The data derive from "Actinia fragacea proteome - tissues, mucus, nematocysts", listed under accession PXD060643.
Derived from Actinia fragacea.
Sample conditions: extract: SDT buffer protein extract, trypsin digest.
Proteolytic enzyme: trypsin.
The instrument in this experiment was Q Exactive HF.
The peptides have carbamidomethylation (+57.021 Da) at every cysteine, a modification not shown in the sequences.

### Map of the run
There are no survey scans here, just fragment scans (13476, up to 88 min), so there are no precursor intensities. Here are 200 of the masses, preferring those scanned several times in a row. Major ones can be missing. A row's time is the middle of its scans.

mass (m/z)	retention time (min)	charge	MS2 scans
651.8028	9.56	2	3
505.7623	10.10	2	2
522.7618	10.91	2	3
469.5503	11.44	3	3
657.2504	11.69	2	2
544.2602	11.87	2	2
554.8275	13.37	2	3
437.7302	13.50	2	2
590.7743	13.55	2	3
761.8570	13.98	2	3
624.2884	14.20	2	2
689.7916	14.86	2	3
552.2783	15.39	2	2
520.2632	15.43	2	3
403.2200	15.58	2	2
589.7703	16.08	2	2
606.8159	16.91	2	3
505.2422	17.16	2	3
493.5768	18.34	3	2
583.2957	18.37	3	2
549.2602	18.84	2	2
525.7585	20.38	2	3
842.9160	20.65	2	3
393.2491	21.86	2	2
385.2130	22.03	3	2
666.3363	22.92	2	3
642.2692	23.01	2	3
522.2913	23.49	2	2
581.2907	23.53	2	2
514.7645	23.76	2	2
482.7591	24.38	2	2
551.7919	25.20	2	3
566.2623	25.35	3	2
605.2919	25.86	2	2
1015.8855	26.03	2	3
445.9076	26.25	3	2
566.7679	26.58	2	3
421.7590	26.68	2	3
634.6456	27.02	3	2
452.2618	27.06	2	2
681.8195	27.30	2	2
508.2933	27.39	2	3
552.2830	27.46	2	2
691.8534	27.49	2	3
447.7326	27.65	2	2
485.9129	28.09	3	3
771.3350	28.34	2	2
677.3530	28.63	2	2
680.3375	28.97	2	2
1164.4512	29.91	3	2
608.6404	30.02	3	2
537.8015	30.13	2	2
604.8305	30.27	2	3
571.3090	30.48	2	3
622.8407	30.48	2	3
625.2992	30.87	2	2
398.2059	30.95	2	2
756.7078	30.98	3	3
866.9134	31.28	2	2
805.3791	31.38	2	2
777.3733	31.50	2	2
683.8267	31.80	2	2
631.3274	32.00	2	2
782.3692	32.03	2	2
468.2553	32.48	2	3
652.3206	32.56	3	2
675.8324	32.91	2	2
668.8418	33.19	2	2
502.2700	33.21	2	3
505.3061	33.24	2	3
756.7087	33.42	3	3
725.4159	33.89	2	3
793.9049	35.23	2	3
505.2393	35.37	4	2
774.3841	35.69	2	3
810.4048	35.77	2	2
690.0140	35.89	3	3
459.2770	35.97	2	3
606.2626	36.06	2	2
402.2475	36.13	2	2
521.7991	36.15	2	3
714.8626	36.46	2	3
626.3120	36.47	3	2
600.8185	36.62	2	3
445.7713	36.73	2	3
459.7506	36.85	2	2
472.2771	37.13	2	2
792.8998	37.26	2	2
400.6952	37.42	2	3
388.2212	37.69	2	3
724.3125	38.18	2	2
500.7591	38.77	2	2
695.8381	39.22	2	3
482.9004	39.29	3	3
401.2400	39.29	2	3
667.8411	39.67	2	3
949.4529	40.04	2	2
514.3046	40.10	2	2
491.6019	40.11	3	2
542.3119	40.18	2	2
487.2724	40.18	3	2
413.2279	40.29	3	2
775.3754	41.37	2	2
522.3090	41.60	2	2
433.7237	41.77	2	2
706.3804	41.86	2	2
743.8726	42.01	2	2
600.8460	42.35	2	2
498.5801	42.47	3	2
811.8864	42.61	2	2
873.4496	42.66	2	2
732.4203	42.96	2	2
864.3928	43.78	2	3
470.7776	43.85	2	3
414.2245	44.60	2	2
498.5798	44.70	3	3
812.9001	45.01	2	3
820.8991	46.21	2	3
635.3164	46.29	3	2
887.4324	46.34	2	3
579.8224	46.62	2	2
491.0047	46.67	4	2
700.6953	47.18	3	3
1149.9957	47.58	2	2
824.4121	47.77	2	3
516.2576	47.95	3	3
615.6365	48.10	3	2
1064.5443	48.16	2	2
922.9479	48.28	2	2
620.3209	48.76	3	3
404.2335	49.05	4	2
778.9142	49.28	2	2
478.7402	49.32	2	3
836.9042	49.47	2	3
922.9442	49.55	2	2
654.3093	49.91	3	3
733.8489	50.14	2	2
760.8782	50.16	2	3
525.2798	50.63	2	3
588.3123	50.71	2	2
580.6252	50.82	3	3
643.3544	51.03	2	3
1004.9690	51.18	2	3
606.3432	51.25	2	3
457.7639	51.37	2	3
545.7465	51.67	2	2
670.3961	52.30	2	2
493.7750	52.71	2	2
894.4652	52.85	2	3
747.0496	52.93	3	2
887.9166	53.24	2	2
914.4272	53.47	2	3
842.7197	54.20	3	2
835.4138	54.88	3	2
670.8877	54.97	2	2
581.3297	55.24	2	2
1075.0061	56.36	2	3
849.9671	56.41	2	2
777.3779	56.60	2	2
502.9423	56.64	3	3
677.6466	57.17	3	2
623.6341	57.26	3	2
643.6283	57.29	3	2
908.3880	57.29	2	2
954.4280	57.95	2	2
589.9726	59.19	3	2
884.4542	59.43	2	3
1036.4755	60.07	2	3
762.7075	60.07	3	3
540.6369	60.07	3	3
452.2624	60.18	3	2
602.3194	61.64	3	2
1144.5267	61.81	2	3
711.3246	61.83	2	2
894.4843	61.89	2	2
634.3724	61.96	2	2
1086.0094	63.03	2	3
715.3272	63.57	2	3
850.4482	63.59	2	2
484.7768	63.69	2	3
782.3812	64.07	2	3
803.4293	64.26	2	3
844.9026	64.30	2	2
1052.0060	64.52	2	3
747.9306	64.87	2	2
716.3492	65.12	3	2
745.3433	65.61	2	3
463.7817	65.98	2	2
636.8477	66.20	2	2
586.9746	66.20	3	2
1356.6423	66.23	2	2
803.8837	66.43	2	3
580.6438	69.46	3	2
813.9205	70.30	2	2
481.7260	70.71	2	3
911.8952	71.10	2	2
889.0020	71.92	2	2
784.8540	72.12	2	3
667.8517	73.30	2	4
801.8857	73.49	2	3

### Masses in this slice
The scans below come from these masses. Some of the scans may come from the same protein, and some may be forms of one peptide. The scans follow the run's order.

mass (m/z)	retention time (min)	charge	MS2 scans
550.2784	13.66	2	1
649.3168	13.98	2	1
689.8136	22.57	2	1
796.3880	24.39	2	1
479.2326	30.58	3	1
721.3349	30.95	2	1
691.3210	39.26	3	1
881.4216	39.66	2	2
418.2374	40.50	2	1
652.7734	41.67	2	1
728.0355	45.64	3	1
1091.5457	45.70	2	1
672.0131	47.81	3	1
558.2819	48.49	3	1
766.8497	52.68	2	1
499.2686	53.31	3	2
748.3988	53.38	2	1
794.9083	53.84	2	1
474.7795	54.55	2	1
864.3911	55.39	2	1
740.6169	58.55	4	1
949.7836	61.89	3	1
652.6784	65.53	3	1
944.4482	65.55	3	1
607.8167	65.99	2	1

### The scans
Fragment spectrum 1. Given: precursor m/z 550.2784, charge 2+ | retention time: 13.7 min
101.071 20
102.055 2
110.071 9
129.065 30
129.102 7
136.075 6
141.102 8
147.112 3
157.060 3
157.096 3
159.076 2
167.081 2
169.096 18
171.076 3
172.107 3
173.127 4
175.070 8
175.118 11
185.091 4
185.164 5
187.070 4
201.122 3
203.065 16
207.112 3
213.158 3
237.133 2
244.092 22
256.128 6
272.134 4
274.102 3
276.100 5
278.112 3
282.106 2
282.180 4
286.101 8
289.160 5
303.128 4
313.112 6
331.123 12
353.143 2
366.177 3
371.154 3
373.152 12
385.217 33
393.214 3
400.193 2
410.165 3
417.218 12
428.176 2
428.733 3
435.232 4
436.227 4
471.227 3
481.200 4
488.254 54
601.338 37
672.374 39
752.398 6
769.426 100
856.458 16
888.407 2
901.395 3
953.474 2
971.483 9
Call: GADSPAIAQNR
Certainty: high
Next best: none in contention
From: Aspartate aminotransferase (LOC116291719, A0A6P8HQA5, Actinia tenebrosa)
Labelled peaks:
| m/z | ion |
|---|---|
| 769.426 | y7 |
| 488.254 | y4 |
| 672.374 | y6 |
| 601.338 | y5 |
| 385.217 | y7^2 |
| 129.065 | b2 |
| 244.092 | b3 |
| 101.071 | a2 |
| 169.096 | int(PA) |
| 203.065 | int(DS) |
| 856.458 | y8 |
| 331.123 | b4 |
| 417.218 | y3 |
| 175.118 | y1 |
| 971.483 | y9 |
| 175.070 | int(DS-CO) |
| 141.102 | int(PA-CO) |
| 256.128 | int(SPA) |
| 752.398 | y7-NH3 |
| 313.112 | b4-H2O |
| 289.160 | y2 |
| 272.134 | y2-NH3 |
| 282.180 | int(PAI) |
| 185.091 | int(SP) |
| 187.070 | int(AD) |
| 303.128 | a4 |
| 481.200 | b6-H2O |
| 471.227 | y4-NH3 |
| 274.102 | int(ADS) |
| 410.165 | b5-H2O |
| 157.096 | int(SP-CO) |
| 371.154 | int(ADSP) |
| 428.733 | y8^2 |
| 953.474 | y9-H2O |
| 159.076 | int(AD-CO) |
| 428.176 | b5 |
| 400.193 | y3-NH3 |
| 167.081 | int(SP-H2O) |

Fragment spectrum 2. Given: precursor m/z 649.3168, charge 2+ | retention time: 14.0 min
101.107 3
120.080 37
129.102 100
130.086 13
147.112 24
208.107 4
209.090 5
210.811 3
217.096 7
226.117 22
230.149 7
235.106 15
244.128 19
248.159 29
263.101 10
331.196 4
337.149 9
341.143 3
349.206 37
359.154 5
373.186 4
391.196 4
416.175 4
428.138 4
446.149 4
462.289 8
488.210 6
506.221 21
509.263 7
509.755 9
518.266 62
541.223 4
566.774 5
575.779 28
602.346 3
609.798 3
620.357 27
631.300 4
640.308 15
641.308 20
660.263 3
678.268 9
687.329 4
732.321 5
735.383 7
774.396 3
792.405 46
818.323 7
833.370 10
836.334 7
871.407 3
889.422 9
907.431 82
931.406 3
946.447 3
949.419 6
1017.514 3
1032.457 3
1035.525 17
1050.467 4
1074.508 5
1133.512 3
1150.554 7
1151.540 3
Call: FDKDGDGTITTK
Certainty: high
Next best: none in contention
From: Calmodulin-like protein 12 (LOC116309061, A0A6P8J6M5, Actinia tenebrosa)
Labelled peaks:
| m/z | ion |
|---|---|
| 129.102 | y1-H2O |
| 907.431 | y9 |
| 518.266 | y10^2 |
| 792.405 | y8 |
| 349.206 | y3 |
| 120.080 | immonium F |
| 248.159 | y2 |
| 575.779 | y11^2 |
| 620.357 | y6 |
| 147.112 | y1 |
| 506.221 | b4 |
| 244.128 | int(DK) |
| 1035.525 | y10 |
| 235.106 | a2 |
| 640.308 | p-H2O^2 |
| 130.086 | y1-NH3 |
| 263.101 | b2 |
| 509.755 | y10-NH3^2 |
| 889.422 | y9-H2O |
| 678.268 | b6 |
| 462.289 | y4 |
| 1150.554 | y11 |
| 735.383 | y7 |
| 836.334 | b8 |
| 230.149 | y2-H2O |
| 509.263 | y10-H2O^2 |
| 818.323 | b8-H2O |
| 949.419 | b9 |
| 488.210 | b4-H2O |
| 359.154 | int(DKD) |
| 566.774 | y11-H2O^2 |
| 391.196 | b3 |
| 373.186 | b3-H2O |
| 416.175 | int(DKDG) |
| 331.196 | y3-H2O |
| 1050.467 | b10 |
| 1032.457 | b10-H2O |
| 931.406 | b9-H2O |
| 602.346 | y6-H2O |
| 660.263 | b6-H2O |
| 101.107 | immonium K |
| 774.396 | y8-H2O |
| 1133.512 | b11-H2O |
| 1017.514 | y10-H2O |

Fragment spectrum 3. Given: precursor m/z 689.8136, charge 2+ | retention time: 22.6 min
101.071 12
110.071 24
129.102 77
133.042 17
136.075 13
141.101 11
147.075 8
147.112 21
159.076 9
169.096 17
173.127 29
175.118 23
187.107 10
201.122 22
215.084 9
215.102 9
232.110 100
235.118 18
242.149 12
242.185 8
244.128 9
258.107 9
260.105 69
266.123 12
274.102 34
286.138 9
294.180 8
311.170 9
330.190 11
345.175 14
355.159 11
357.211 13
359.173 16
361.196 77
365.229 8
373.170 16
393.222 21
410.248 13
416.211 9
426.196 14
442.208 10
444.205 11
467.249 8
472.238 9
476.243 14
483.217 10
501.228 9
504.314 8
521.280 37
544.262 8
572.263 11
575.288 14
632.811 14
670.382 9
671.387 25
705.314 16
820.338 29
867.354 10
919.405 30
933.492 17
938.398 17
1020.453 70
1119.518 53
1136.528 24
Call: CVVTVDNDTAER
Certainty: high
Next best: none in contention
From: Aspartate aminotransferase (LOC116291719, A0A6P8HQA5, Actinia tenebrosa)
Labelled peaks:
| m/z | ion |
|---|---|
| 232.110 | a2 |
| 1020.453 | y9 |
| 260.105 | b2 |
| 1119.518 | y10 |
| 919.405 | y8 |
| 820.338 | y7 |
| 175.118 | y1 |
| 133.042 | a1 |
| 359.173 | b3 |
| 705.314 | y6 |
| 476.243 | y4 |
| 442.208 | b4-H2O |

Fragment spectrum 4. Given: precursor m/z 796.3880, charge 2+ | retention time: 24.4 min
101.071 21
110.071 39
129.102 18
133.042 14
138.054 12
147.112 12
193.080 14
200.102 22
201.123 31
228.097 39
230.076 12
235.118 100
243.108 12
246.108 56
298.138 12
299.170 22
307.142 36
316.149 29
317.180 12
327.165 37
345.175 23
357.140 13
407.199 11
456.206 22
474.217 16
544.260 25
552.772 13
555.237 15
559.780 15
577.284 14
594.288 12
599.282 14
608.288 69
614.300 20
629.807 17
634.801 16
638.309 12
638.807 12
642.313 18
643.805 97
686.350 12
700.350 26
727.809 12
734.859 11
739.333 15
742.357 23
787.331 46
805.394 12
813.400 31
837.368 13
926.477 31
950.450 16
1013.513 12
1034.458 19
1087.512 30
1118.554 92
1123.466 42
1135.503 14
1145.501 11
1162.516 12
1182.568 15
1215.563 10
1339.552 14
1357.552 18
Call: SGTVEPHELHQALSS
Certainty: high
Next best: none in contention
From: Sorcin-like isoform X1 (LOC116305206, A0A6P8IVC6, Actinia tenebrosa)
Labelled peaks:
| m/z | ion |
|---|---|
| 235.118 | int(PH) |
| 643.805 | b12^2 |
| 1118.554 | y10 |
| 608.288 | b11^2 |
| 246.108 | b3 |
| 110.071 | immonium H |
| 228.097 | b3-H2O |
| 327.165 | b4-H2O |
| 201.123 | int(TV) |
| 1087.512 | b10 |
| 700.350 | b13^2 |
| 544.260 | b10^2 |
| 742.357 | int(PHELHQ) |
| 345.175 | b4 |
| 456.206 | b5-H2O |
| 200.102 | int(QA) |
| 101.071 | immonium Q |
| 614.300 | int(PHELH) |
| 642.313 | y6 |
| 950.450 | b9 |
| 634.801 | b12-H2O^2 |
| 474.217 | b5 |
| 559.780 | y10^2 |
| 193.080 | y2 |
| 599.282 | b11-H2O^2 |
| 837.368 | b8 |
| 317.180 | a4 |
| 734.859 | b14-H2O^2 |
| 1215.563 | b11 |

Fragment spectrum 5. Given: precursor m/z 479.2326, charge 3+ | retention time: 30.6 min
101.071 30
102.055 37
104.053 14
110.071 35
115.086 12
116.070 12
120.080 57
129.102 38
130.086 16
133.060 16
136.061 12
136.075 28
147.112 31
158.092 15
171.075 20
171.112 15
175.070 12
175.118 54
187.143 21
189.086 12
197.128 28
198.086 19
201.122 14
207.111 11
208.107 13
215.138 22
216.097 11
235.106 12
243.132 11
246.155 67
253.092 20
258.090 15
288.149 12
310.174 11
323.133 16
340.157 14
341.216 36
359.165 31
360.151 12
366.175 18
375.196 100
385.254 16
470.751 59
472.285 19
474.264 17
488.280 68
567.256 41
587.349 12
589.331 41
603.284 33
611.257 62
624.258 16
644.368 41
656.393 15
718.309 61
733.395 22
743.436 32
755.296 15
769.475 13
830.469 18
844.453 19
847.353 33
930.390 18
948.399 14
Call: DSRPFDETIEAR
Certainty: high
Next best: none in contention
From: Amine oxidase (LOC116308551, A0A6P8J5B0, Actinia tenebrosa)
Labelled peaks:
| m/z | ion |
|---|---|
| 375.196 | y3 |
| 488.280 | y4 |
| 246.155 | y2 |
| 718.309 | b6 |
| 120.080 | immonium F |
| 175.118 | y1 |
| 589.331 | y5 |
| 102.055 | immonium E |
| 603.284 | b5 |
| 847.353 | b7 |
| 359.165 | b3 |
| 930.390 | b8-H2O |
| 158.092 | y1-NH3 |
| 948.399 | b8 |
| 175.070 | a2 |
| 360.151 | int(PFD) |

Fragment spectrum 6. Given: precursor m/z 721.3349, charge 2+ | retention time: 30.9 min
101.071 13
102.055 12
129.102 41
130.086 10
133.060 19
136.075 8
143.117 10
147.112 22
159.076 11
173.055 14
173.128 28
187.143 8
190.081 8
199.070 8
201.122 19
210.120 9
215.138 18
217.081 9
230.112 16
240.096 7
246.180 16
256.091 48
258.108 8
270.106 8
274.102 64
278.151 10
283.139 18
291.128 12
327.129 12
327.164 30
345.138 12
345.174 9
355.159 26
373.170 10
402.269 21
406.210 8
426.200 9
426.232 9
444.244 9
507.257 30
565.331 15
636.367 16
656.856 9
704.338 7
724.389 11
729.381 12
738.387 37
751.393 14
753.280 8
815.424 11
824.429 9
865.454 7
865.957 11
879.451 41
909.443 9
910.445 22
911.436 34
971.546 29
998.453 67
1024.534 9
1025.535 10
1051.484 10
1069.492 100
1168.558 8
Call: GDTVASCDAYGVVK
Certainty: high
Next best: none in contention
From: Sperm-associated antigen 16 protein-like (LOC116298335, A0A6P8I403, Actinia tenebrosa)
Labelled peaks:
| m/z | ion |
|---|---|
| 1069.492 | y10 |
| 998.453 | y9 |
| 274.102 | b3 |
| 256.091 | b3-H2O |
| 129.102 | y1-H2O |
| 173.128 | int(TV-CO) |
| 355.159 | b4-H2O |
| 147.112 | y1 |
| 402.269 | y4 |
| 201.122 | int(TV) |
| 636.367 | y6 |
| 246.180 | y2 |
| 565.331 | y5 |
| 173.055 | b2 |
| 751.393 | y7 |
| 159.076 | int(AS) |
| 373.170 | b4 |
| 1051.484 | y10-H2O |
| 130.086 | y1-NH3 |
| 217.081 | int(DT) |
| 426.200 | b5-H2O |
| 345.174 | a4 |
| 1168.558 | y11 |
| 199.070 | int(DT-H2O) |
| 136.075 | immonium Y |

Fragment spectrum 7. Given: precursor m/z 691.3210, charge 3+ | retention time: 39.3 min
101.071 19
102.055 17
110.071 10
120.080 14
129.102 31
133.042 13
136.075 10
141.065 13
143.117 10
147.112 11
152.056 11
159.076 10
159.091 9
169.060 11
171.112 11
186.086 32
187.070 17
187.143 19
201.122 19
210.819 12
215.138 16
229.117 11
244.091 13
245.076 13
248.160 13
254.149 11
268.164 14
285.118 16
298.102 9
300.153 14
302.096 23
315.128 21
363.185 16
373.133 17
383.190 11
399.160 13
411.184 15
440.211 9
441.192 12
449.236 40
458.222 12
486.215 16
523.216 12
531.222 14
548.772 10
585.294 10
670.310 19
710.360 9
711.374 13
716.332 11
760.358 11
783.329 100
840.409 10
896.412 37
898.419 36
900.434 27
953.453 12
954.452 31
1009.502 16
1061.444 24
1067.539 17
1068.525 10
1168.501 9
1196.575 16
Call: KAEQQMCQGILDGTLNHE
Certainty: high
Next best: none in contention
From: Aspartate aminotransferase (LOC116291719, A0A6P8HQA5, Actinia tenebrosa)
Labelled peaks:
| m/z | ion |
|---|---|
| 898.419 | y8 |
| 1061.444 | b9 |
| 101.071 | immonium Q |
| 670.310 | y6 |
| 102.055 | immonium E |
| 1196.575 | y11 |
| 285.118 | y2 |
| 531.222 | b9^2 |
| 399.160 | y3 |
| 133.042 | immonium C(cam) |
| 716.332 | b6 |
| 1068.525 | y10 |
| 585.294 | b5 |
| 110.071 | immonium H |
| 440.211 | b4-NH3 |

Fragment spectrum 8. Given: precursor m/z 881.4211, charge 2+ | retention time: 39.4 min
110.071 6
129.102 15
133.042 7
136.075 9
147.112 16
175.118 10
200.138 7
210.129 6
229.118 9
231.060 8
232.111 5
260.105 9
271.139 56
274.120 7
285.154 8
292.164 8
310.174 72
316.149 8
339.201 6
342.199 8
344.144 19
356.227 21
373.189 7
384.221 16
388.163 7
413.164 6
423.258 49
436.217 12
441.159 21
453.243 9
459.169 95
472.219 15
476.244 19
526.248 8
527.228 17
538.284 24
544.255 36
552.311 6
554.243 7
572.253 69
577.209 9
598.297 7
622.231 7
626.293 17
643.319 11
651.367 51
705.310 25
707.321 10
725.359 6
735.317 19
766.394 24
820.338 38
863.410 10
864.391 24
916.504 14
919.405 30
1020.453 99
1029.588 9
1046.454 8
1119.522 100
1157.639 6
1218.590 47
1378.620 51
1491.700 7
Relative to scan 3, this peptide measures about 383.22 Da heavier. Shared peaks include scan 3's y1, y4, y6, y7, y8, y9 and y10. Moved by the same mass: scan 3's b2 to 643.319 (b6 here).
Call: VGNLCVVTVDNDTAER
Certainty: high
Next best: none in contention
From: Aspartate aminotransferase (LOC116291719, A0A6P8HQA5, Actinia tenebrosa)
Labelled peaks:
| m/z | ion |
|---|---|
| 1119.522 | y10 |
| 1020.453 | y9 |
| 271.139 | b3 |
| 1378.620 | y12 |
| 1218.590 | y11 |
| 820.338 | y7 |
| 544.255 | b5 |
| 919.405 | y8 |
| 705.310 | y6 |
| 356.227 | a4 |
| 476.244 | y4 |
| 527.228 | b5-NH3 |
| 626.293 | b6-NH3 |
| 384.221 | b4 |
| 129.102 | a2 |
| 643.319 | b6 |
| 175.118 | y1 |
| 260.105 | int(CV) |
| 316.149 | int(TVD) |
| 285.154 | int(GNL) |
| 133.042 | immonium C(cam) |
| 274.120 | int(LC) |
| 388.163 | int(NLC) |
| 373.189 | int(LCV) |
| 1491.700 | y13 |
| 725.359 | b7-NH3 |
| 232.111 | int(CV-CO) |

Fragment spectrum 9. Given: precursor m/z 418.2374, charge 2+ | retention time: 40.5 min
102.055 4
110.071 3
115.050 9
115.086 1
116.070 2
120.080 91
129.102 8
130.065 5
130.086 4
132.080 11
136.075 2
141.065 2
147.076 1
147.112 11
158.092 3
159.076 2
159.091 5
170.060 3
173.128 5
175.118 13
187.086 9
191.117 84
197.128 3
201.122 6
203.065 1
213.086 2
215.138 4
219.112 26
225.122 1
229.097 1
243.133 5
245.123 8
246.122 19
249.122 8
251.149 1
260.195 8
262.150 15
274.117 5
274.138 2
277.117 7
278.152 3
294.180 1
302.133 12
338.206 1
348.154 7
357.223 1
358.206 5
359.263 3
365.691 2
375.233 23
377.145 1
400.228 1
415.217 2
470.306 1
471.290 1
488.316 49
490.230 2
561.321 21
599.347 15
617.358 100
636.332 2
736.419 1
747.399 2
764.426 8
Call: AFELLSR
Certainty: high
Next best: none in contention
From: Aspartate aminotransferase (LOC116291719, A0A6P8HQA5, Actinia tenebrosa)
Labelled peaks:
| m/z | ion |
|---|---|
| 617.358 | y5 |
| 120.080 | immonium F |
| 191.117 | a2 |
| 488.316 | y4 |
| 219.112 | b2 |
| 375.233 | y3 |
| 599.347 | y5-H2O |
| 262.150 | y2 |
| 175.118 | y1 |
| 249.122 | int(FE-CO) |
| 764.426 | y6 |
| 245.123 | y2-NH3 |
| 277.117 | int(FE) |
| 348.154 | b3 |
| 201.122 | int(LS) |
| 173.128 | int(LS-CO) |
| 243.133 | int(EL) |
| 358.206 | y3-NH3 |
| 215.138 | int(EL-CO) |
| 102.055 | immonium E |
| 158.092 | y1-NH3 |
| 747.399 | y6-NH3 |
| 471.290 | y4-NH3 |
| 225.122 | int(EL-H2O) |
| 357.223 | y3-H2O |
| 470.306 | y4-H2O |

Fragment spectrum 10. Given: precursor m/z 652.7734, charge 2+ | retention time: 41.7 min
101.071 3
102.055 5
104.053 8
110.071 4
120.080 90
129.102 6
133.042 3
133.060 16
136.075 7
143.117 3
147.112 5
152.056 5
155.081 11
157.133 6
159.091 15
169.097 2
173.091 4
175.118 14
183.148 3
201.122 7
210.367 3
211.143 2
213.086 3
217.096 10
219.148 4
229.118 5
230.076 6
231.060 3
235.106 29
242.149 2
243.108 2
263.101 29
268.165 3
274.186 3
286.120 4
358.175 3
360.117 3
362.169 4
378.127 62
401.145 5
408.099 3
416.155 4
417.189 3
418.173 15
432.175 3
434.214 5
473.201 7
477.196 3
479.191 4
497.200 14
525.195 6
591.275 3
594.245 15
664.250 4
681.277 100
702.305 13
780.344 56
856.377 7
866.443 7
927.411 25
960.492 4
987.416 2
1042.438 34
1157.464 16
Call: FDDFVSCCVR
Certainty: high
Next best: none in contention
From: Sorcin-like isoform X1 (LOC116305206, A0A6P8IVC6, Actinia tenebrosa)
Labelled peaks:
| m/z | ion |
|---|---|
| 681.277 | y5 |
| 120.080 | immonium F |
| 378.127 | b3 |
| 780.344 | y6 |
| 1042.438 | y8 |
| 235.106 | a2 |
| 263.101 | b2 |
| 927.411 | y7 |
| 1157.464 | y9 |
| 594.245 | y4 |
| 175.118 | y1 |
| 497.200 | a4 |
| 525.195 | b4 |
| 434.214 | y3 |
| 664.250 | y5-NH3 |
| 362.169 | int(DFV) |
| 274.186 | y2 |
| 477.196 | int(DDFV) |
| 360.117 | b3-H2O |
| 408.099 | int(SCC) |
| 133.042 | immonium C(cam) |
| 417.189 | y3-NH3 |
| 231.060 | int(DD) |

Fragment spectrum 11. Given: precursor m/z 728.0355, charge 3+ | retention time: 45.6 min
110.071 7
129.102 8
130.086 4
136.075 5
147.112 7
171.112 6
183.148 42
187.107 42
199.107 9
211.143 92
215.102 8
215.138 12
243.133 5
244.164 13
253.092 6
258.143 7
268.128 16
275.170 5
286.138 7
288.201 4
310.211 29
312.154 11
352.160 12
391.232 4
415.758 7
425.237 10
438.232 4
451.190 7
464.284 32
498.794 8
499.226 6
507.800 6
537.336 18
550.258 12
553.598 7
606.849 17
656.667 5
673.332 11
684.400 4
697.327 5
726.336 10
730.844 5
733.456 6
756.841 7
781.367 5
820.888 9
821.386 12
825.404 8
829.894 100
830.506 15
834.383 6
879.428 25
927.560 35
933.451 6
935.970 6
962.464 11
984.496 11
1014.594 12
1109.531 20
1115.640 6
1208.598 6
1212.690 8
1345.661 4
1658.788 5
Call: DVPLVPTDHVFHVNSSYQK
Certainty: high
Next best: none in contention
From: Aspartate aminotransferase (LOC116291719, A0A6P8HQA5, Actinia tenebrosa)
Labelled peaks:
| m/z | ion |
|---|---|
| 829.894 | y14^2 |
| 211.143 | int(PL) |
| 187.107 | a2 |
| 183.148 | int(PL-CO) |
| 310.211 | int(VPL) |
| 879.428 | y15^2 |
| 1109.531 | y9 |
| 550.258 | int(PTDHV) |
| 821.386 | y14-NH3^2 |
| 352.160 | int(DHV) |
| 962.464 | y8 |
| 673.332 | y11^2 |
| 984.496 | y17^2 |
| 312.154 | b3 |
| 726.336 | y6 |
| 425.237 | b4 |
| 820.888 | y14-H2O^2 |
| 199.107 | int(PT) |
| 215.102 | b2 |
| 129.102 | y1-H2O |
| 825.404 | y7 |
| 451.190 | int(PTDH) |
| 110.071 | immonium H |
| 258.143 | y2-NH3 |
| 147.112 | y1 |
| 499.226 | int(DHVF) |
| 171.112 | int(PT-CO) |
| 935.970 | y16^2 |
| 1208.598 | y10 |
| 253.092 | int(DH) |
| 697.327 | int(PTDHVF) |
| 781.367 | y13^2 |
| 1658.788 | y14 |
| 275.170 | y2 |
| 136.075 | immonium Y |
| 730.844 | y12^2 |
| 656.667 | y17^3 |
| 438.232 | y3 |
| 130.086 | y1-NH3 |
| 1345.661 | y11 |

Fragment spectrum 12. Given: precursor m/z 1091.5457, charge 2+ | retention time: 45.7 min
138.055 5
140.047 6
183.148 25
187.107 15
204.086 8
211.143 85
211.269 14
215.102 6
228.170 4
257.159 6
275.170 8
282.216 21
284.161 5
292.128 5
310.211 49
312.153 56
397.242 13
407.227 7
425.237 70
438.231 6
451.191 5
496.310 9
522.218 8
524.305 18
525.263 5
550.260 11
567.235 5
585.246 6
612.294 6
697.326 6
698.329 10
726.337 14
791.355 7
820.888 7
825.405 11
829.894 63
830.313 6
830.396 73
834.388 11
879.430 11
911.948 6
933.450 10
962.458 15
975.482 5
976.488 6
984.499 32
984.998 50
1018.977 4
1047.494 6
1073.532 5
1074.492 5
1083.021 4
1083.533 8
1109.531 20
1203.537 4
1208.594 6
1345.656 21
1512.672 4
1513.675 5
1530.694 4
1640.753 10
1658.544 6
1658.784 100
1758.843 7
Same neutral mass as scan 11, in a different charge state and at about the same time. Recurring here: that scan's y8, y9, y10, y11, y14, y14^2, y15^2 and y17^2.
Call: DVPLVPTDHVFHVNSSYQK
Certainty: high
Next best: none in contention
From: Aspartate aminotransferase (LOC116291719, A0A6P8HQA5, Actinia tenebrosa)
Labelled peaks:
| m/z | ion |
|---|---|
| 1658.784 | y14 |
| 211.143 | int(PL) |
| 830.396 | y14^2 isotope |
| 425.237 | b4 |
| 829.894 | y14^2 |
| 312.153 | b3 |
| 984.998 | y17^2 isotope |
| 310.211 | int(VPL) |
| 984.499 | y17^2 |
| 183.148 | int(PL-CO) |
| 1345.656 | y11 |
| 1109.531 | y9 |
| 524.305 | b5 |
| 187.107 | a2 |
| 962.458 | y8 |
| 726.337 | y6 |
| 397.242 | a4 |
| 825.405 | y7 |
| 879.430 | y15^2 |
| 550.260 | int(PTDHV) |
| 496.310 | a5 |
| 275.170 | y2 |
| 820.888 | y14-H2O^2 |
| 407.227 | b4-H2O |
| 697.326 | int(PTDHVF) |
| 215.102 | b2 |
| 1208.594 | y10 |
| 438.231 | y3 |
| 612.294 | y5 |
| 257.159 | y2-H2O |
| 292.128 | int(YQ) |
| 451.191 | int(PTDH) |
| 975.482 | y17-H2O^2 |
| 284.161 | a3 |
| 525.263 | y4 |
| 1083.021 | p-NH3^2 |

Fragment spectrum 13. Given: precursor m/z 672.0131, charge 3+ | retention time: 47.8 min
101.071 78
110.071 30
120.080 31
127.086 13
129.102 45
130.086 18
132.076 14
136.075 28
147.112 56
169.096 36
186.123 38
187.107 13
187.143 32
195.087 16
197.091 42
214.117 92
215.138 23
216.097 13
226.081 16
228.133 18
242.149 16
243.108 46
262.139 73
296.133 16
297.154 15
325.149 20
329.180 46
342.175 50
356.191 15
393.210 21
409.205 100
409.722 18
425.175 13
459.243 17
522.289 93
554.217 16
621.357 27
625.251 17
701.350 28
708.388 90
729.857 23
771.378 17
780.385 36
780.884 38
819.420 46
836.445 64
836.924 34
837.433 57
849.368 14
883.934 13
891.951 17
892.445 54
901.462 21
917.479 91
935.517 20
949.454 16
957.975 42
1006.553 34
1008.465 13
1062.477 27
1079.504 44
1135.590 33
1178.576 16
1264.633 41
Call: VNQLTGHEEAVQSVLFDK
Certainty: high
Next best: none in contention
From: Sperm-associated antigen 16 protein-like (LOC116298335, A0A6P8I403, Actinia tenebrosa)
Labelled peaks:
| m/z | ion |
|---|---|
| 409.205 | y3 |
| 522.289 | y4 |
| 214.117 | b2 |
| 708.388 | y6 |
| 101.071 | immonium Q |
| 262.139 | y2 |
| 836.445 | y7 |
| 837.433 | y15^2 isotope |
| 147.112 | y1 |
| 892.445 | y16-NH3^2 |
| 342.175 | b3 |
| 819.420 | y7-NH3 |
| 243.108 | int(NQ) |
| 129.102 | y1-H2O |
| 1079.504 | b10 |
| 197.091 | b2-NH3 |
| 957.975 | y17^2 |
| 1264.633 | y11 |
| 780.884 | y14^2 isotope |
| 186.123 | a2 |
| 780.385 | y14^2 |
| 169.096 | int(SV-H2O) |
| 1006.553 | y9 |
| 836.924 | y15^2 |
| 1135.590 | y10 |
| 187.143 | int(LT-CO) |
| 120.080 | immonium F |
| 110.071 | immonium H |
| 701.350 | y12^2 |
| 621.357 | y5 |
| 1062.477 | b10-NH3 |
| 729.857 | y13^2 |
| 215.138 | int(LT) |
| 325.149 | b3-NH3 |
| 935.517 | y8 |
| 130.086 | y1-NH3 |
| 228.133 | int(VQ) |
| 409.722 | y7-H2O^2 |
| 891.951 | y16-H2O^2 |
| 771.378 | y14-H2O^2 |
| 949.454 | y17-NH3^2 |
| 1178.576 | b11 |
| 195.087 | int(GH) |
| 296.133 | int(TGH) |
| 242.149 | int(QL) |
| 356.191 | int(NQL) |
| 1008.465 | b9 |
| 216.097 | int(QS) |
| 425.175 | int(TGHE) |
| 187.107 | int(SV) |

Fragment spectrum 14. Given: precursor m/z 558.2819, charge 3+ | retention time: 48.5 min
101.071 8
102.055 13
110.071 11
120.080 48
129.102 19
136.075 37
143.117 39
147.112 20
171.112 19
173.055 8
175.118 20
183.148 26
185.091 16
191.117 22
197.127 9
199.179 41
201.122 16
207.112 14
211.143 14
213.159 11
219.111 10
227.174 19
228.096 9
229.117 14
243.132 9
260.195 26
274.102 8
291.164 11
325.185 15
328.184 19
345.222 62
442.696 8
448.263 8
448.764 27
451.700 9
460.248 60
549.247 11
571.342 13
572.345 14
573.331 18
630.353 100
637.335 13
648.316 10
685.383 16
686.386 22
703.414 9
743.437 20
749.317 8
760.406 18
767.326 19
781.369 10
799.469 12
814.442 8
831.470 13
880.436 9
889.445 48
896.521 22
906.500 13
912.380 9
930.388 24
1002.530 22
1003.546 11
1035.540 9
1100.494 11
Call: DGTLNHEYLGIDGLR
Certainty: high
Next best: none in contention
From: Aspartate aminotransferase (LOC116291719, A0A6P8HQA5, Actinia tenebrosa)
Labelled peaks:
| m/z | ion |
|---|---|
| 630.353 | y6 |
| 345.222 | y3 |
| 460.248 | y4 |
| 136.075 | immonium Y |
| 930.388 | b8 |
| 175.118 | y1 |
| 743.437 | y7 |
| 767.326 | b7 |
| 573.331 | y5 |
| 102.055 | immonium E |
| 906.500 | y8 |
| 110.071 | immonium H |
| 1100.494 | b10 |
| 1035.540 | y9 |
| 912.380 | b8-H2O |
| 173.055 | b2 |
| 749.317 | b7-H2O |
| 274.102 | b3 |

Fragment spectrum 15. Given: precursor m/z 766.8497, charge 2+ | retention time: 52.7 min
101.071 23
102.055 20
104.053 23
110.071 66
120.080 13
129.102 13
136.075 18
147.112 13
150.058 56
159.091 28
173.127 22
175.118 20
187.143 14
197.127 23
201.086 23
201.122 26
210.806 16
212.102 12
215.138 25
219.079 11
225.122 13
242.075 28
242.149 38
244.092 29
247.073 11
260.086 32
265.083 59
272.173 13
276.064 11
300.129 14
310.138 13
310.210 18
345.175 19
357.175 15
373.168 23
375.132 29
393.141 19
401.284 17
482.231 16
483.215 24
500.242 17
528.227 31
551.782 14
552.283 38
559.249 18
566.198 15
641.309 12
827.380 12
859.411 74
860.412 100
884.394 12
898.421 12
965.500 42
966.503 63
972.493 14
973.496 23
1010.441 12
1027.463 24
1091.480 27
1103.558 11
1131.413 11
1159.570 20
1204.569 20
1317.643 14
Call: SLGQNPTEAELQDM
Certainty: high
Next best: none in contention
From: Calmodulin-like protein 12 (LOC116309061, A0A6P8J6M5, Actinia tenebrosa)
Labelled peaks:
| m/z | ion |
|---|---|
| 265.083 | y2 |
| 150.058 | y1 |
| 528.227 | int(PTEAE) |
| 375.132 | y3-H2O |
| 201.122 | b2 |
| 1027.463 | b10 |
| 483.215 | b5-NH3 |
| 104.053 | immonium M |
| 101.071 | immonium Q |
| 173.127 | a2 |
| 102.055 | immonium E |
| 393.141 | y3 |
| 500.242 | b5 |
| 482.231 | b5-H2O |
| 357.175 | int(LQD) |
| 300.129 | int(GQN) |
| 641.309 | int(PTEAEL) |
| 898.421 | b9 |
| 1010.441 | b10-NH3 |
| 827.380 | b8 |
| 247.073 | y2-H2O |

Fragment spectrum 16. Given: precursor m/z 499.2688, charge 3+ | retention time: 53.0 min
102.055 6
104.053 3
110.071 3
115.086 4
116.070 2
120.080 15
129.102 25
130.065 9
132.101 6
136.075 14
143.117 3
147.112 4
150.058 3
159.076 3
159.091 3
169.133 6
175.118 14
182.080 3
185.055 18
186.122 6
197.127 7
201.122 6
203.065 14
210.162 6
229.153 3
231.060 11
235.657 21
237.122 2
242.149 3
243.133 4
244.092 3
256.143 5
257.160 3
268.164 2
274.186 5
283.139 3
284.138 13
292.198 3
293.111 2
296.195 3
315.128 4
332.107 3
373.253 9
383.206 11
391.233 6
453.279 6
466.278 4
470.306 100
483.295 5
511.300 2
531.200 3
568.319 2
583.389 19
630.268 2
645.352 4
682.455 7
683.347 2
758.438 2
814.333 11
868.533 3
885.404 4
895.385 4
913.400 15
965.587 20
Call: DDDGKPWVLPVVR
Certainty: high
Next best: none in contention
From: Aspartate aminotransferase (LOC116291719, A0A6P8HQA5, Actinia tenebrosa)
Labelled peaks:
| m/z | ion |
|---|---|
| 470.306 | y4 |
| 235.657 | y4^2 |
| 965.587 | y8 |
| 583.389 | y5 |
| 913.400 | b8 |
| 175.118 | y1 |
| 203.065 | a2 |
| 284.138 | int(PW) |
| 814.333 | b7 |
| 231.060 | b2 |
| 383.206 | int(PWV) |
| 373.253 | y3 |
| 197.127 | int(PV) |
| 682.455 | y6 |
| 169.133 | int(PV-CO) |
| 186.122 | int(GK) |
| 453.279 | y4-NH3 |
| 274.186 | y2 |
| 483.295 | y8^2 |
| 256.143 | int(PW-CO) |
| 895.385 | b8-H2O |
| 885.404 | a8 |
| 257.160 | y2-NH3 |
| 531.200 | b5 |
| 868.533 | y7 |
| 292.198 | y5^2 |
| 296.195 | int(PVV) |
| 159.091 | immonium W |
| 511.300 | int(KPWV) |

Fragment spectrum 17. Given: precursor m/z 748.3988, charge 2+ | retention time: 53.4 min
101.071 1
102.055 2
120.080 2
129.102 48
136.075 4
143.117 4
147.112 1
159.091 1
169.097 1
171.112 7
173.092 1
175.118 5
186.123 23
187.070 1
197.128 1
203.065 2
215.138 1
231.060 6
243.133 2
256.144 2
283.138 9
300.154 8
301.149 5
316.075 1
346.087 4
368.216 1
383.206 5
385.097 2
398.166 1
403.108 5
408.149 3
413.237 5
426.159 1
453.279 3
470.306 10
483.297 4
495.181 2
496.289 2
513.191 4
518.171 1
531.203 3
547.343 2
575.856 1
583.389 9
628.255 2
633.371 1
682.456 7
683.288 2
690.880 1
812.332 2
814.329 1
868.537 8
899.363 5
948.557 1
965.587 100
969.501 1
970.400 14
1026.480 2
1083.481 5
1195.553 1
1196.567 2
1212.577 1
Same neutral mass as scan 16, at another charge and at about the same time. Shared peaks include scan 16's b7, y1, y4, y5, y6, y7, y8 and y8^2.
Call: DDDGKPWVLPVVR
Certainty: high
Next best: none in contention
From: Aspartate aminotransferase (LOC116291719, A0A6P8HQA5, Actinia tenebrosa)
Labelled peaks:
| m/z | ion |
|---|---|
| 965.587 | y8 |
| 186.123 | int(GK) |
| 470.306 | y4 |
| 583.389 | y5 |
| 868.537 | y7 |
| 682.456 | y6 |
| 231.060 | b2 |
| 301.149 | int(DGK) |
| 175.118 | y1 |
| 403.108 | b4 |
| 383.206 | int(PWV) |
| 513.191 | b5-H2O |
| 346.087 | b3 |
| 483.297 | y8^2 |
| 453.279 | y4-NH3 |
| 531.203 | b5 |
| 628.255 | b6 |
| 496.289 | int(PWVL) |
| 385.097 | b4-H2O |
| 203.065 | a2 |
| 547.343 | y9^2 |
| 1026.480 | b9 |
| 197.128 | int(PV) |
| 948.557 | y8-NH3 |
| 575.856 | y10^2 |
| 159.091 | immonium W |
| 814.329 | b7 |
| 633.371 | y11^2 |
| 690.880 | y12^2 |

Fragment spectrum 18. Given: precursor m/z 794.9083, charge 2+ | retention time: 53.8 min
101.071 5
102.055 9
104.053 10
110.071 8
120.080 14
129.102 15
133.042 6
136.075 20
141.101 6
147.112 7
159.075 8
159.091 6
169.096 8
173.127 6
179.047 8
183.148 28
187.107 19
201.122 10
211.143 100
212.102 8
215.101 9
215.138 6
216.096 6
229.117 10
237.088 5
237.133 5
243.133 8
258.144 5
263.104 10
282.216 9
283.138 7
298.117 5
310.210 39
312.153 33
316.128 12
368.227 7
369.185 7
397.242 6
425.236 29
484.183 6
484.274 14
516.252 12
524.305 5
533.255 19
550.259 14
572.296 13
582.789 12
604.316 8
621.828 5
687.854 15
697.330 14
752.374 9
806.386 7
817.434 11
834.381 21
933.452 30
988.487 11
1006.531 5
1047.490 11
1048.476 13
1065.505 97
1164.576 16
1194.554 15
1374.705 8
Against scan 12, this peptide measures about 593.27 Da lighter. Recurring here: that scan's b2, b3, b4 and b5. Moved by the same mass, divided by the ion's charge: scan 12's y8 to 369.185 (y3 here), y9 to 516.252 (y4 here), y11 to 752.374 (y6 here), y14 to 1065.505 (y9 here), y14^2 to 533.255 (y9^2 here).
Call: DVPLVPTDHVFHVN
Certainty: high
Next best: none in contention
From: Aspartate aminotransferase (LOC116291719, A0A6P8HQA5, Actinia tenebrosa)
Labelled peaks:
| m/z | ion |
|---|---|
| 1065.505 | y9 |
| 310.210 | int(VPL) |
| 312.153 | b3 |
| 425.236 | b4 |
| 533.255 | y9^2 |
| 187.107 | a2 |
| 1164.576 | y10 |
| 687.854 | y12^2 |
| 120.080 | immonium F |
| 550.259 | int(PTDHV) |
| 1048.476 | y9-NH3 |
| 516.252 | y4 |
| 582.789 | y10^2 |
| 1047.490 | y9-H2O |
| 752.374 | y6 |
| 215.101 | b2 |
| 110.071 | immonium H |
| 1374.705 | y12 |
| 369.185 | y3 |
| 397.242 | a4 |
| 524.305 | b5 |

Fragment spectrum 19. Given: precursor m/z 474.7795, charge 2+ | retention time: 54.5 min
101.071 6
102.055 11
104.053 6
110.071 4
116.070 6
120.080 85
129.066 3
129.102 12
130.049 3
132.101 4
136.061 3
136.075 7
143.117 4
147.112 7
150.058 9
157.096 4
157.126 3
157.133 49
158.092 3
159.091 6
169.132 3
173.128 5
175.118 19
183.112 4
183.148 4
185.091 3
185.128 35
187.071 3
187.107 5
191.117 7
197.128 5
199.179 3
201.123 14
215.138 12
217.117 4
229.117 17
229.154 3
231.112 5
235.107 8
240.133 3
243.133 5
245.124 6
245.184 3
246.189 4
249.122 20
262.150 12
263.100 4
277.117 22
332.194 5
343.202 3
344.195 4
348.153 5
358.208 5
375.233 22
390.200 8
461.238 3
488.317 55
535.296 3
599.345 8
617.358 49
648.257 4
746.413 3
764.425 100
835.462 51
Against scan 9, this peptide measures about 113.08 Da heavier. Recurring here: scan 9's y1, y2, y3, y4, y5 and y6. Moved by the same mass: that scan's b2 to 332.194 (b3 here), b3 to 461.238 (b4 here).
Call: LAFELLSR
Certainty: high
Next best: none in contention
From: Aspartate aminotransferase (LOC116291719, A0A6P8HQA5, Actinia tenebrosa)
Labelled peaks:
| m/z | ion |
|---|---|
| 764.425 | y6 |
| 120.080 | immonium F |
| 488.317 | y4 |
| 835.462 | y7 |
| 157.133 | a2 |
| 617.358 | y5 |
| 185.128 | b2 |
| 375.233 | y3 |
| 277.117 | int(FE) |
| 249.122 | int(FE-CO) |
| 175.118 | y1 |
| 201.123 | int(LS) |
| 262.150 | y2 |
| 215.138 | int(EL-CO) |
| 102.055 | immonium E |
| 599.345 | y5-H2O |
| 390.200 | int(FEL) |
| 245.124 | y2-NH3 |
| 243.133 | int(EL) |
| 358.208 | y3-NH3 |
| 332.194 | b3 |
| 173.128 | int(LS-CO) |
| 348.153 | int(AFE) |
| 183.112 | int(LS-H2O) |
| 461.238 | b4 |
| 158.092 | y1-NH3 |
| 746.413 | y6-H2O |

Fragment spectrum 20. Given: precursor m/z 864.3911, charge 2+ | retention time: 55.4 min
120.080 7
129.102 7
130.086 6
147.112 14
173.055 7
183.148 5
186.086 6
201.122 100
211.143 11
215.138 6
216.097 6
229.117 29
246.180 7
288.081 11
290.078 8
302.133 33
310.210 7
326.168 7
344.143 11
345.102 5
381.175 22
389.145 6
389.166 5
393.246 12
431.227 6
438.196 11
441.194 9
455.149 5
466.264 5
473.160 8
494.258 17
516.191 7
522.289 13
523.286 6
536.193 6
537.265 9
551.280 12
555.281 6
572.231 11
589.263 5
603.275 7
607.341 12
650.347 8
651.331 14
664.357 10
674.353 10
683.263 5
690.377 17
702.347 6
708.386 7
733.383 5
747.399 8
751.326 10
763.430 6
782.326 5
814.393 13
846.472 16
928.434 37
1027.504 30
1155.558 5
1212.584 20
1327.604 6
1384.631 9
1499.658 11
Call: DIDGDGQVNYEEFVK
Certainty: high
Next best: none in contention
From: Calmodulin-like protein 12 (LOC116309061, A0A6P8J6M5, Actinia tenebrosa)
Labelled peaks:
| m/z | ion |
|---|---|
| 201.122 | a2 |
| 928.434 | y7 |
| 1027.504 | y8 |
| 229.117 | b2 |
| 1212.584 | y10 |
| 651.331 | y5 |
| 147.112 | y1 |
| 522.289 | y4 |
| 814.393 | y6 |
| 393.246 | y3 |
| 288.081 | int(DGD) |
| 1499.658 | y13 |
| 344.143 | b3 |
| 1384.631 | y12 |
| 120.080 | immonium F |
| 246.180 | y2 |
| 129.102 | y1-H2O |
| 516.191 | b5 |
| 173.055 | int(DG) |
| 130.086 | y1-NH3 |
| 186.086 | int(GQ) |
| 536.193 | int(NYEE) |
| 1327.604 | y11 |
| 683.263 | b7-H2O |
| 1155.558 | y9 |
| 782.326 | b8-H2O |
| 345.102 | int(DGDG) |

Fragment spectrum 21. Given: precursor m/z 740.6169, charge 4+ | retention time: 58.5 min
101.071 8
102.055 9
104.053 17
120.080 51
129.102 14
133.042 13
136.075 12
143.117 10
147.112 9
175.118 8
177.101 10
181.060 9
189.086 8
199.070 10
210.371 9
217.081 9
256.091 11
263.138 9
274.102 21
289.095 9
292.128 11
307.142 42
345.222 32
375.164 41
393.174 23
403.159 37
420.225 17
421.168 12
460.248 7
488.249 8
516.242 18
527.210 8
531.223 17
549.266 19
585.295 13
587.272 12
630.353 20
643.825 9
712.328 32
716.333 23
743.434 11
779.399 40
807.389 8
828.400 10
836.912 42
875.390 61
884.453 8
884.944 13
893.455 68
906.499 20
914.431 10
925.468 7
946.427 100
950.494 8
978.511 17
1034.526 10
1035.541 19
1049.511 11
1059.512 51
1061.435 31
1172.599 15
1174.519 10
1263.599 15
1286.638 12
Against scan 7, the neutral mass is about 887.50 Da heavier. Recurring here: that scan's b5, b6, b9 and b9^2. Moved by the same mass: scan 7's y2 to 1172.599 (y10 here), y3 to 1286.638 (y11 here).
Call: KAEQQMCQGILDGTLNHEYLGIDGLR
Certainty: high
Next best: none in contention
From: Aspartate aminotransferase (LOC116291719, A0A6P8HQA5, Actinia tenebrosa)
Labelled peaks:
| m/z | ion |
|---|---|
| 893.455 | y16^2 |
| 836.912 | y15^2 |
| 779.399 | y14^2 |
| 345.222 | y3 |
| 1061.435 | b9 |
| 716.333 | b6 |
| 630.353 | y6 |
| 906.499 | y8 |
| 1035.541 | y9 |
| 104.053 | immonium M |
| 531.223 | b9^2 |
| 978.511 | y18^2 |
| 1172.599 | y10 |
| 884.944 | y16-NH3^2 |
| 133.042 | immonium C(cam) |
| 585.295 | b5 |
| 136.075 | immonium Y |
| 1286.638 | y11 |
| 743.434 | y7 |
| 828.400 | b15-H2O^2 |
| 1174.519 | b10 |
| 643.825 | y11^2 |
| 102.055 | immonium E |
| 101.071 | immonium Q |
| 175.118 | y1 |
| 884.453 | y16-H2O^2 |
| 460.248 | y4 |
Likely also present: ESGFLAYYEICK, charge 2, m/z 740.34; its peaks: y1 147.112, b2 217.081, b3 274.102, y2 307.142, y3 420.225, b4 421.168, y4 549.266, y5 712.328, y6 875.390, y7 946.427, y8 1059.512, y10 1263.599

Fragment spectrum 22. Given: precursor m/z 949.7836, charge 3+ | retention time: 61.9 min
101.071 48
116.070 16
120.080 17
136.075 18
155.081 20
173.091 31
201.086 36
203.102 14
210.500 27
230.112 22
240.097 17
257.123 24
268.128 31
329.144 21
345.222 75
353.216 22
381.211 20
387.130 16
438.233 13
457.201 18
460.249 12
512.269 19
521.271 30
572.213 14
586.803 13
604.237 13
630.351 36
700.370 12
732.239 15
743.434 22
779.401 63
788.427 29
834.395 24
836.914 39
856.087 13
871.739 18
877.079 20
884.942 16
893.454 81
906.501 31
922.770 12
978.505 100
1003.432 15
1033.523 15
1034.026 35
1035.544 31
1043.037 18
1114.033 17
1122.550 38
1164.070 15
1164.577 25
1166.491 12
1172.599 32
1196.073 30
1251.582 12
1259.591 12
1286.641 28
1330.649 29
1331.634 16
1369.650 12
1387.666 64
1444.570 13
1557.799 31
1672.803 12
Relative to scan 21, the neutral mass is about 112.11 Da lighter. Shared peaks include scan 21's y8, y9, y10, y11, y14^2, y15^2, y16^2 and y18^2. Moved by the same mass: that scan's b6 to 604.237 (b5 here).
Call: AEQQM(+15.99)CQGILDGTLNHEYLGIDGLR
Certainty: high
Next best: none in contention
From: Aspartate aminotransferase (LOC116291719, A0A6P8HQA5, Actinia tenebrosa)
Labelled peaks:
| m/z | ion |
|---|---|
| 978.505 | y18^2 |
| 893.454 | y16^2 |
| 345.222 | y3 |
| 779.401 | y14^2 |
| 101.071 | immonium Q |
| 836.914 | y15^2 |
| 1122.550 | y20^2 |
| 630.351 | y6 |
| 201.086 | b2 |
| 1034.026 | y19-NH3^2 |
| 1172.599 | y10 |
| 1035.544 | y9 |
| 906.501 | y8 |
| 1557.799 | y14 |
| 173.091 | a2 |
| 1196.073 | y21^2 |
| 1286.641 | y11 |
| 1164.577 | y21-CH4SO^2 isotope |
| 257.123 | int(QQ) |
| 743.434 | y7 |
| 329.144 | b3 |
| 457.201 | b4 |
| 136.075 | immonium Y |
| 1114.033 | y20-NH3^2 |
| 884.942 | y16-NH3^2 |
| 1164.070 | y21-CH4SO^2 |
| 1033.523 | y19-H2O^2 |
| 604.237 | b5 |
| 586.803 | y10^2 |
| 460.249 | y4 |
| 700.370 | y12^2 |
| 1251.582 | y22-NH3^2 |

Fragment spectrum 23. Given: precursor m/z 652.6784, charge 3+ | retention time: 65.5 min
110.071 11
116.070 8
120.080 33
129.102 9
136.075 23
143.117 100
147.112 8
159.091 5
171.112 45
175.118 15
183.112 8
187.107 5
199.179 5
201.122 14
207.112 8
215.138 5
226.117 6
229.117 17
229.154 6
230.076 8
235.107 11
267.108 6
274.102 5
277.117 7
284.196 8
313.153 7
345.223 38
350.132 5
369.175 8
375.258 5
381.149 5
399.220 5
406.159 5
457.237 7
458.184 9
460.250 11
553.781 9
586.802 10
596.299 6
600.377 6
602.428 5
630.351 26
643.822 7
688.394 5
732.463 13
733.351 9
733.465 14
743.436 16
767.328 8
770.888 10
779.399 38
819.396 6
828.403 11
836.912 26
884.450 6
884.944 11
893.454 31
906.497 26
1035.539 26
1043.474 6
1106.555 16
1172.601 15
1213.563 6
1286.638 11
Against scan 14, the neutral mass is about 283.19 Da heavier. Shared peaks include scan 14's y1, y3, y4, y6, y7, y8 and y9.
Call: GILDGTLNHEYLGIDGLR
Certainty: high
Next best: none in contention
From: Aspartate aminotransferase (LOC116291719, A0A6P8HQA5, Actinia tenebrosa)
Labelled peaks:
| m/z | ion |
|---|---|
| 143.117 | a2 |
| 171.112 | b2 |
| 345.223 | y3 |
| 779.399 | y14^2 |
| 893.454 | y16^2 |
| 1035.539 | y9 |
| 630.351 | y6 |
| 906.497 | y8 |
| 836.912 | y15^2 |
| 136.075 | immonium Y |
| 229.117 | int(LD) |
| 743.436 | y7 |
| 1172.601 | y10 |
| 175.118 | y1 |
| 201.122 | int(LD-CO) |
| 460.250 | y4 |
| 1286.638 | y11 |
| 884.944 | y16-NH3^2 |
| 110.071 | immonium H |
| 828.403 | y15-NH3^2 |
| 586.802 | y10^2 |
| 770.888 | y14-NH3^2 |
| 284.196 | b3 |
| 643.822 | y11^2 |
| 884.450 | y16-H2O^2 |
| 267.108 | int(HE) |
| 274.102 | int(DGT) |
| 215.138 | int(TL) |
| 381.149 | int(NHE) |
| 399.220 | b4 |

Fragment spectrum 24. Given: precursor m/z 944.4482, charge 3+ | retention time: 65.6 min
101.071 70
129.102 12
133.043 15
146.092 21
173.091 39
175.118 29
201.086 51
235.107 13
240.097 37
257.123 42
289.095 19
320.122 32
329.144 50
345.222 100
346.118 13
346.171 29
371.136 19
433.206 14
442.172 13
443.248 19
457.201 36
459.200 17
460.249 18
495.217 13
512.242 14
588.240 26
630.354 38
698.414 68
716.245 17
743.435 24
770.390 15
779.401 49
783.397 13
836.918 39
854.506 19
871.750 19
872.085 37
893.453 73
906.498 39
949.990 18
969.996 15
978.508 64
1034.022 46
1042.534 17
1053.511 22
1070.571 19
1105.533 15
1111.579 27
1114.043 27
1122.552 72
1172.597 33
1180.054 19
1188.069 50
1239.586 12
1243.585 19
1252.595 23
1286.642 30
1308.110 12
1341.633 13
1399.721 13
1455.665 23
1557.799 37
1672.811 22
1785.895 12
Against scan 22, the neutral mass is about 16.01 Da lighter. Recurring here: that scan's y10, y11, y14, y14^2, y15^2, y16^2, y18^2 and y20^2. Moved by the same mass, divided by the ion's charge: that scan's b5 to 588.240, y21^2 to 1188.069.
Call: AEQQMCQGILDGTLNHEYLGIDGLR
Certainty: fairly high
Next best: none in contention
From: Aspartate aminotransferase (LOC116291719, A0A6P8HQA5, Actinia tenebrosa)
Labelled peaks:
| m/z | ion |
|---|---|
| 345.222 | y3 |
| 893.453 | y16^2 |
| 1122.552 | y20^2 |
| 101.071 | immonium Q |
| 978.508 | y18^2 |
| 201.086 | b2 |
| 329.144 | b3 |
| 1188.069 | y21^2 |
| 779.401 | y14^2 |
| 1034.022 | y19-NH3^2 |
| 257.123 | int(QQ) |
| 836.918 | y15^2 |
| 906.498 | y8 |
| 173.091 | a2 |
| 630.354 | y6 |
| 1557.799 | y14 |
| 457.201 | b4 |
| 1172.597 | y10 |
| 1286.642 | y11 |
| 175.118 | y1 |
| 1114.043 | y20-NH3^2 |
| 588.240 | b5 |
| 743.435 | y7 |
| 1672.811 | y15 |
| 1243.585 | y22-NH3^2 |
| 289.095 | int(CQ) |
| 460.249 | y4 |
| 949.990 | y17^2 |
| 1042.534 | y19^2 |
| 459.200 | int(CQGI) |
| 133.043 | immonium C(cam) |
| 770.390 | y14-H2O^2 |
| 969.996 | y18-NH3^2 |
| 346.118 | int(CQG) |
| 1399.721 | y12 |
| 1785.895 | y16 |

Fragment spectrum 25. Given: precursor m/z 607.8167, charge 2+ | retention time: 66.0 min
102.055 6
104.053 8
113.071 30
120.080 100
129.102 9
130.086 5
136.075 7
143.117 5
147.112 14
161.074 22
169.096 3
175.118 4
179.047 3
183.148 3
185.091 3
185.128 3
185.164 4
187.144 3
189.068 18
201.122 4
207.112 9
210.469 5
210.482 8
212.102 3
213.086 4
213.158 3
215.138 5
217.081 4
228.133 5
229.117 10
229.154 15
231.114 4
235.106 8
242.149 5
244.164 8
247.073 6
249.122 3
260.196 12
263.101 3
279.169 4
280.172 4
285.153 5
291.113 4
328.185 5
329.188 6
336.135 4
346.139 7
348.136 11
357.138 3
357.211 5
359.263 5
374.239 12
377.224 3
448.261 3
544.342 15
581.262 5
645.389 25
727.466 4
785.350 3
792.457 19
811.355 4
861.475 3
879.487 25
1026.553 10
Call: GMFSFTGLNLK
Certainty: high
Next best: none in contention
From: Aspartate aminotransferase (LOC116291719, A0A6P8HQA5, Actinia tenebrosa)
Labelled peaks:
| m/z | ion |
|---|---|
| 120.080 | immonium F |
| 879.487 | y8 |
| 645.389 | y6 |
| 161.074 | a2 |
| 792.457 | y7 |
| 189.068 | b2 |
| 544.342 | y5 |
| 147.112 | y1 |
| 260.196 | y2 |
| 374.239 | y3 |
| 1026.553 | y9 |
| 207.112 | int(FS-CO) |
| 129.102 | y1-H2O |
| 235.106 | int(FS) |
| 104.053 | immonium M |
| 130.086 | y1-NH3 |
| 357.211 | y3-NH3 |
| 228.133 | int(LN) |
| 285.153 | int(GLN) |
| 336.135 | b3 |
| 861.475 | y8-H2O |
| 249.122 | int(FT) |

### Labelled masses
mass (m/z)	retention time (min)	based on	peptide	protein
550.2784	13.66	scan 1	GADSPAIAQNR	Aspartate aminotransferase (A0A6P8HQA5)
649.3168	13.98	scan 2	FDKDGDGTITTK	Calmodulin-like protein 12 (A0A6P8J6M5)
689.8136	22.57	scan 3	CVVTVDNDTAER	Aspartate aminotransferase (A0A6P8HQA5)
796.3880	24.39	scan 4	SGTVEPHELHQALSS	Sorcin-like isoform X1 (A0A6P8IVC6)
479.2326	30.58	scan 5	DSRPFDETIEAR	Amine oxidase (A0A6P8J5B0)
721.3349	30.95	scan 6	GDTVASCDAYGVVK	Sperm-associated antigen 16 protein-like (A0A6P8I403)
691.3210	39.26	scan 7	KAEQQMCQGILDGTLNHE	Aspartate aminotransferase (A0A6P8HQA5)
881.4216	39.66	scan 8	VGNLCVVTVDNDTAER	Aspartate aminotransferase (A0A6P8HQA5)
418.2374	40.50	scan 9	AFELLSR	Aspartate aminotransferase (A0A6P8HQA5)
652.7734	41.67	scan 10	FDDFVSCCVR	Sorcin-like isoform X1 (A0A6P8IVC6)
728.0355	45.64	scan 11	DVPLVPTDHVFHVNSSYQK	Aspartate aminotransferase (A0A6P8HQA5)
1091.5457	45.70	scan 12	DVPLVPTDHVFHVNSSYQK	Aspartate aminotransferase (A0A6P8HQA5)
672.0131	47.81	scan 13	VNQLTGHEEAVQSVLFDK	Sperm-associated antigen 16 protein-like (A0A6P8I403)
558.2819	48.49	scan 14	DGTLNHEYLGIDGLR	Aspartate aminotransferase (A0A6P8HQA5)
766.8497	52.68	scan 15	SLGQNPTEAELQDM	Calmodulin-like protein 12 (A0A6P8J6M5)
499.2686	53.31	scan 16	DDDGKPWVLPVVR	Aspartate aminotransferase (A0A6P8HQA5)
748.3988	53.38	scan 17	DDDGKPWVLPVVR	Aspartate aminotransferase (A0A6P8HQA5)
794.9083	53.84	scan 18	DVPLVPTDHVFHVN	Aspartate aminotransferase (A0A6P8HQA5)
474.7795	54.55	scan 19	LAFELLSR	Aspartate aminotransferase (A0A6P8HQA5)
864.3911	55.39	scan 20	DIDGDGQVNYEEFVK	Calmodulin-like protein 12 (A0A6P8J6M5)
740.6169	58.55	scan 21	KAEQQMCQGILDGTLNHEYLGIDGLR	Aspartate aminotransferase (A0A6P8HQA5)
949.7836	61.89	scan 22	AEQQM(+15.99)CQGILDGTLNHEYLGIDGLR	Aspartate aminotransferase (A0A6P8HQA5)
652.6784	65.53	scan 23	GILDGTLNHEYLGIDGLR	Aspartate aminotransferase (A0A6P8HQA5)
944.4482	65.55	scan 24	AEQQMCQGILDGTLNHEYLGIDGLR	Aspartate aminotransferase (A0A6P8HQA5)
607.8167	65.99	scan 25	GMFSFTGLNLK	Aspartate aminotransferase (A0A6P8HQA5)

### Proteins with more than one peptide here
- Scans 1, 3, 7, 8, 9, 11, 12, 14, 16, 17, 18, 19, 21, 22, 23, 24 and 25: 14 peptides of Aspartate aminotransferase (LOC116291719, A0A6P8HQA5, Actinia tenebrosa). These scans cover residues 10-28, 44-82, 94-104, 119-126, 268-283 and 359-369 of its 413 residues.
- Scans 2, 15 and 20: 3 peptides of Calmodulin-like protein 12 (LOC116309061, A0A6P8J6M5, Actinia tenebrosa). These scans cover residues 20-31, 39-52 and 428-442 of its 447 residues.
- Scans 4 and 10: 2 peptides of Sorcin-like isoform X1 (LOC116305206, A0A6P8IVC6, Actinia tenebrosa). These scans cover residues 109-123 and 148-157 of its 190 residues.
- Scans 6 and 13: 2 peptides of Sperm-associated antigen 16 protein-like (LOC116298335, A0A6P8I403, Actinia tenebrosa). These scans cover residues 498-511 and 562-579 of its 597 residues.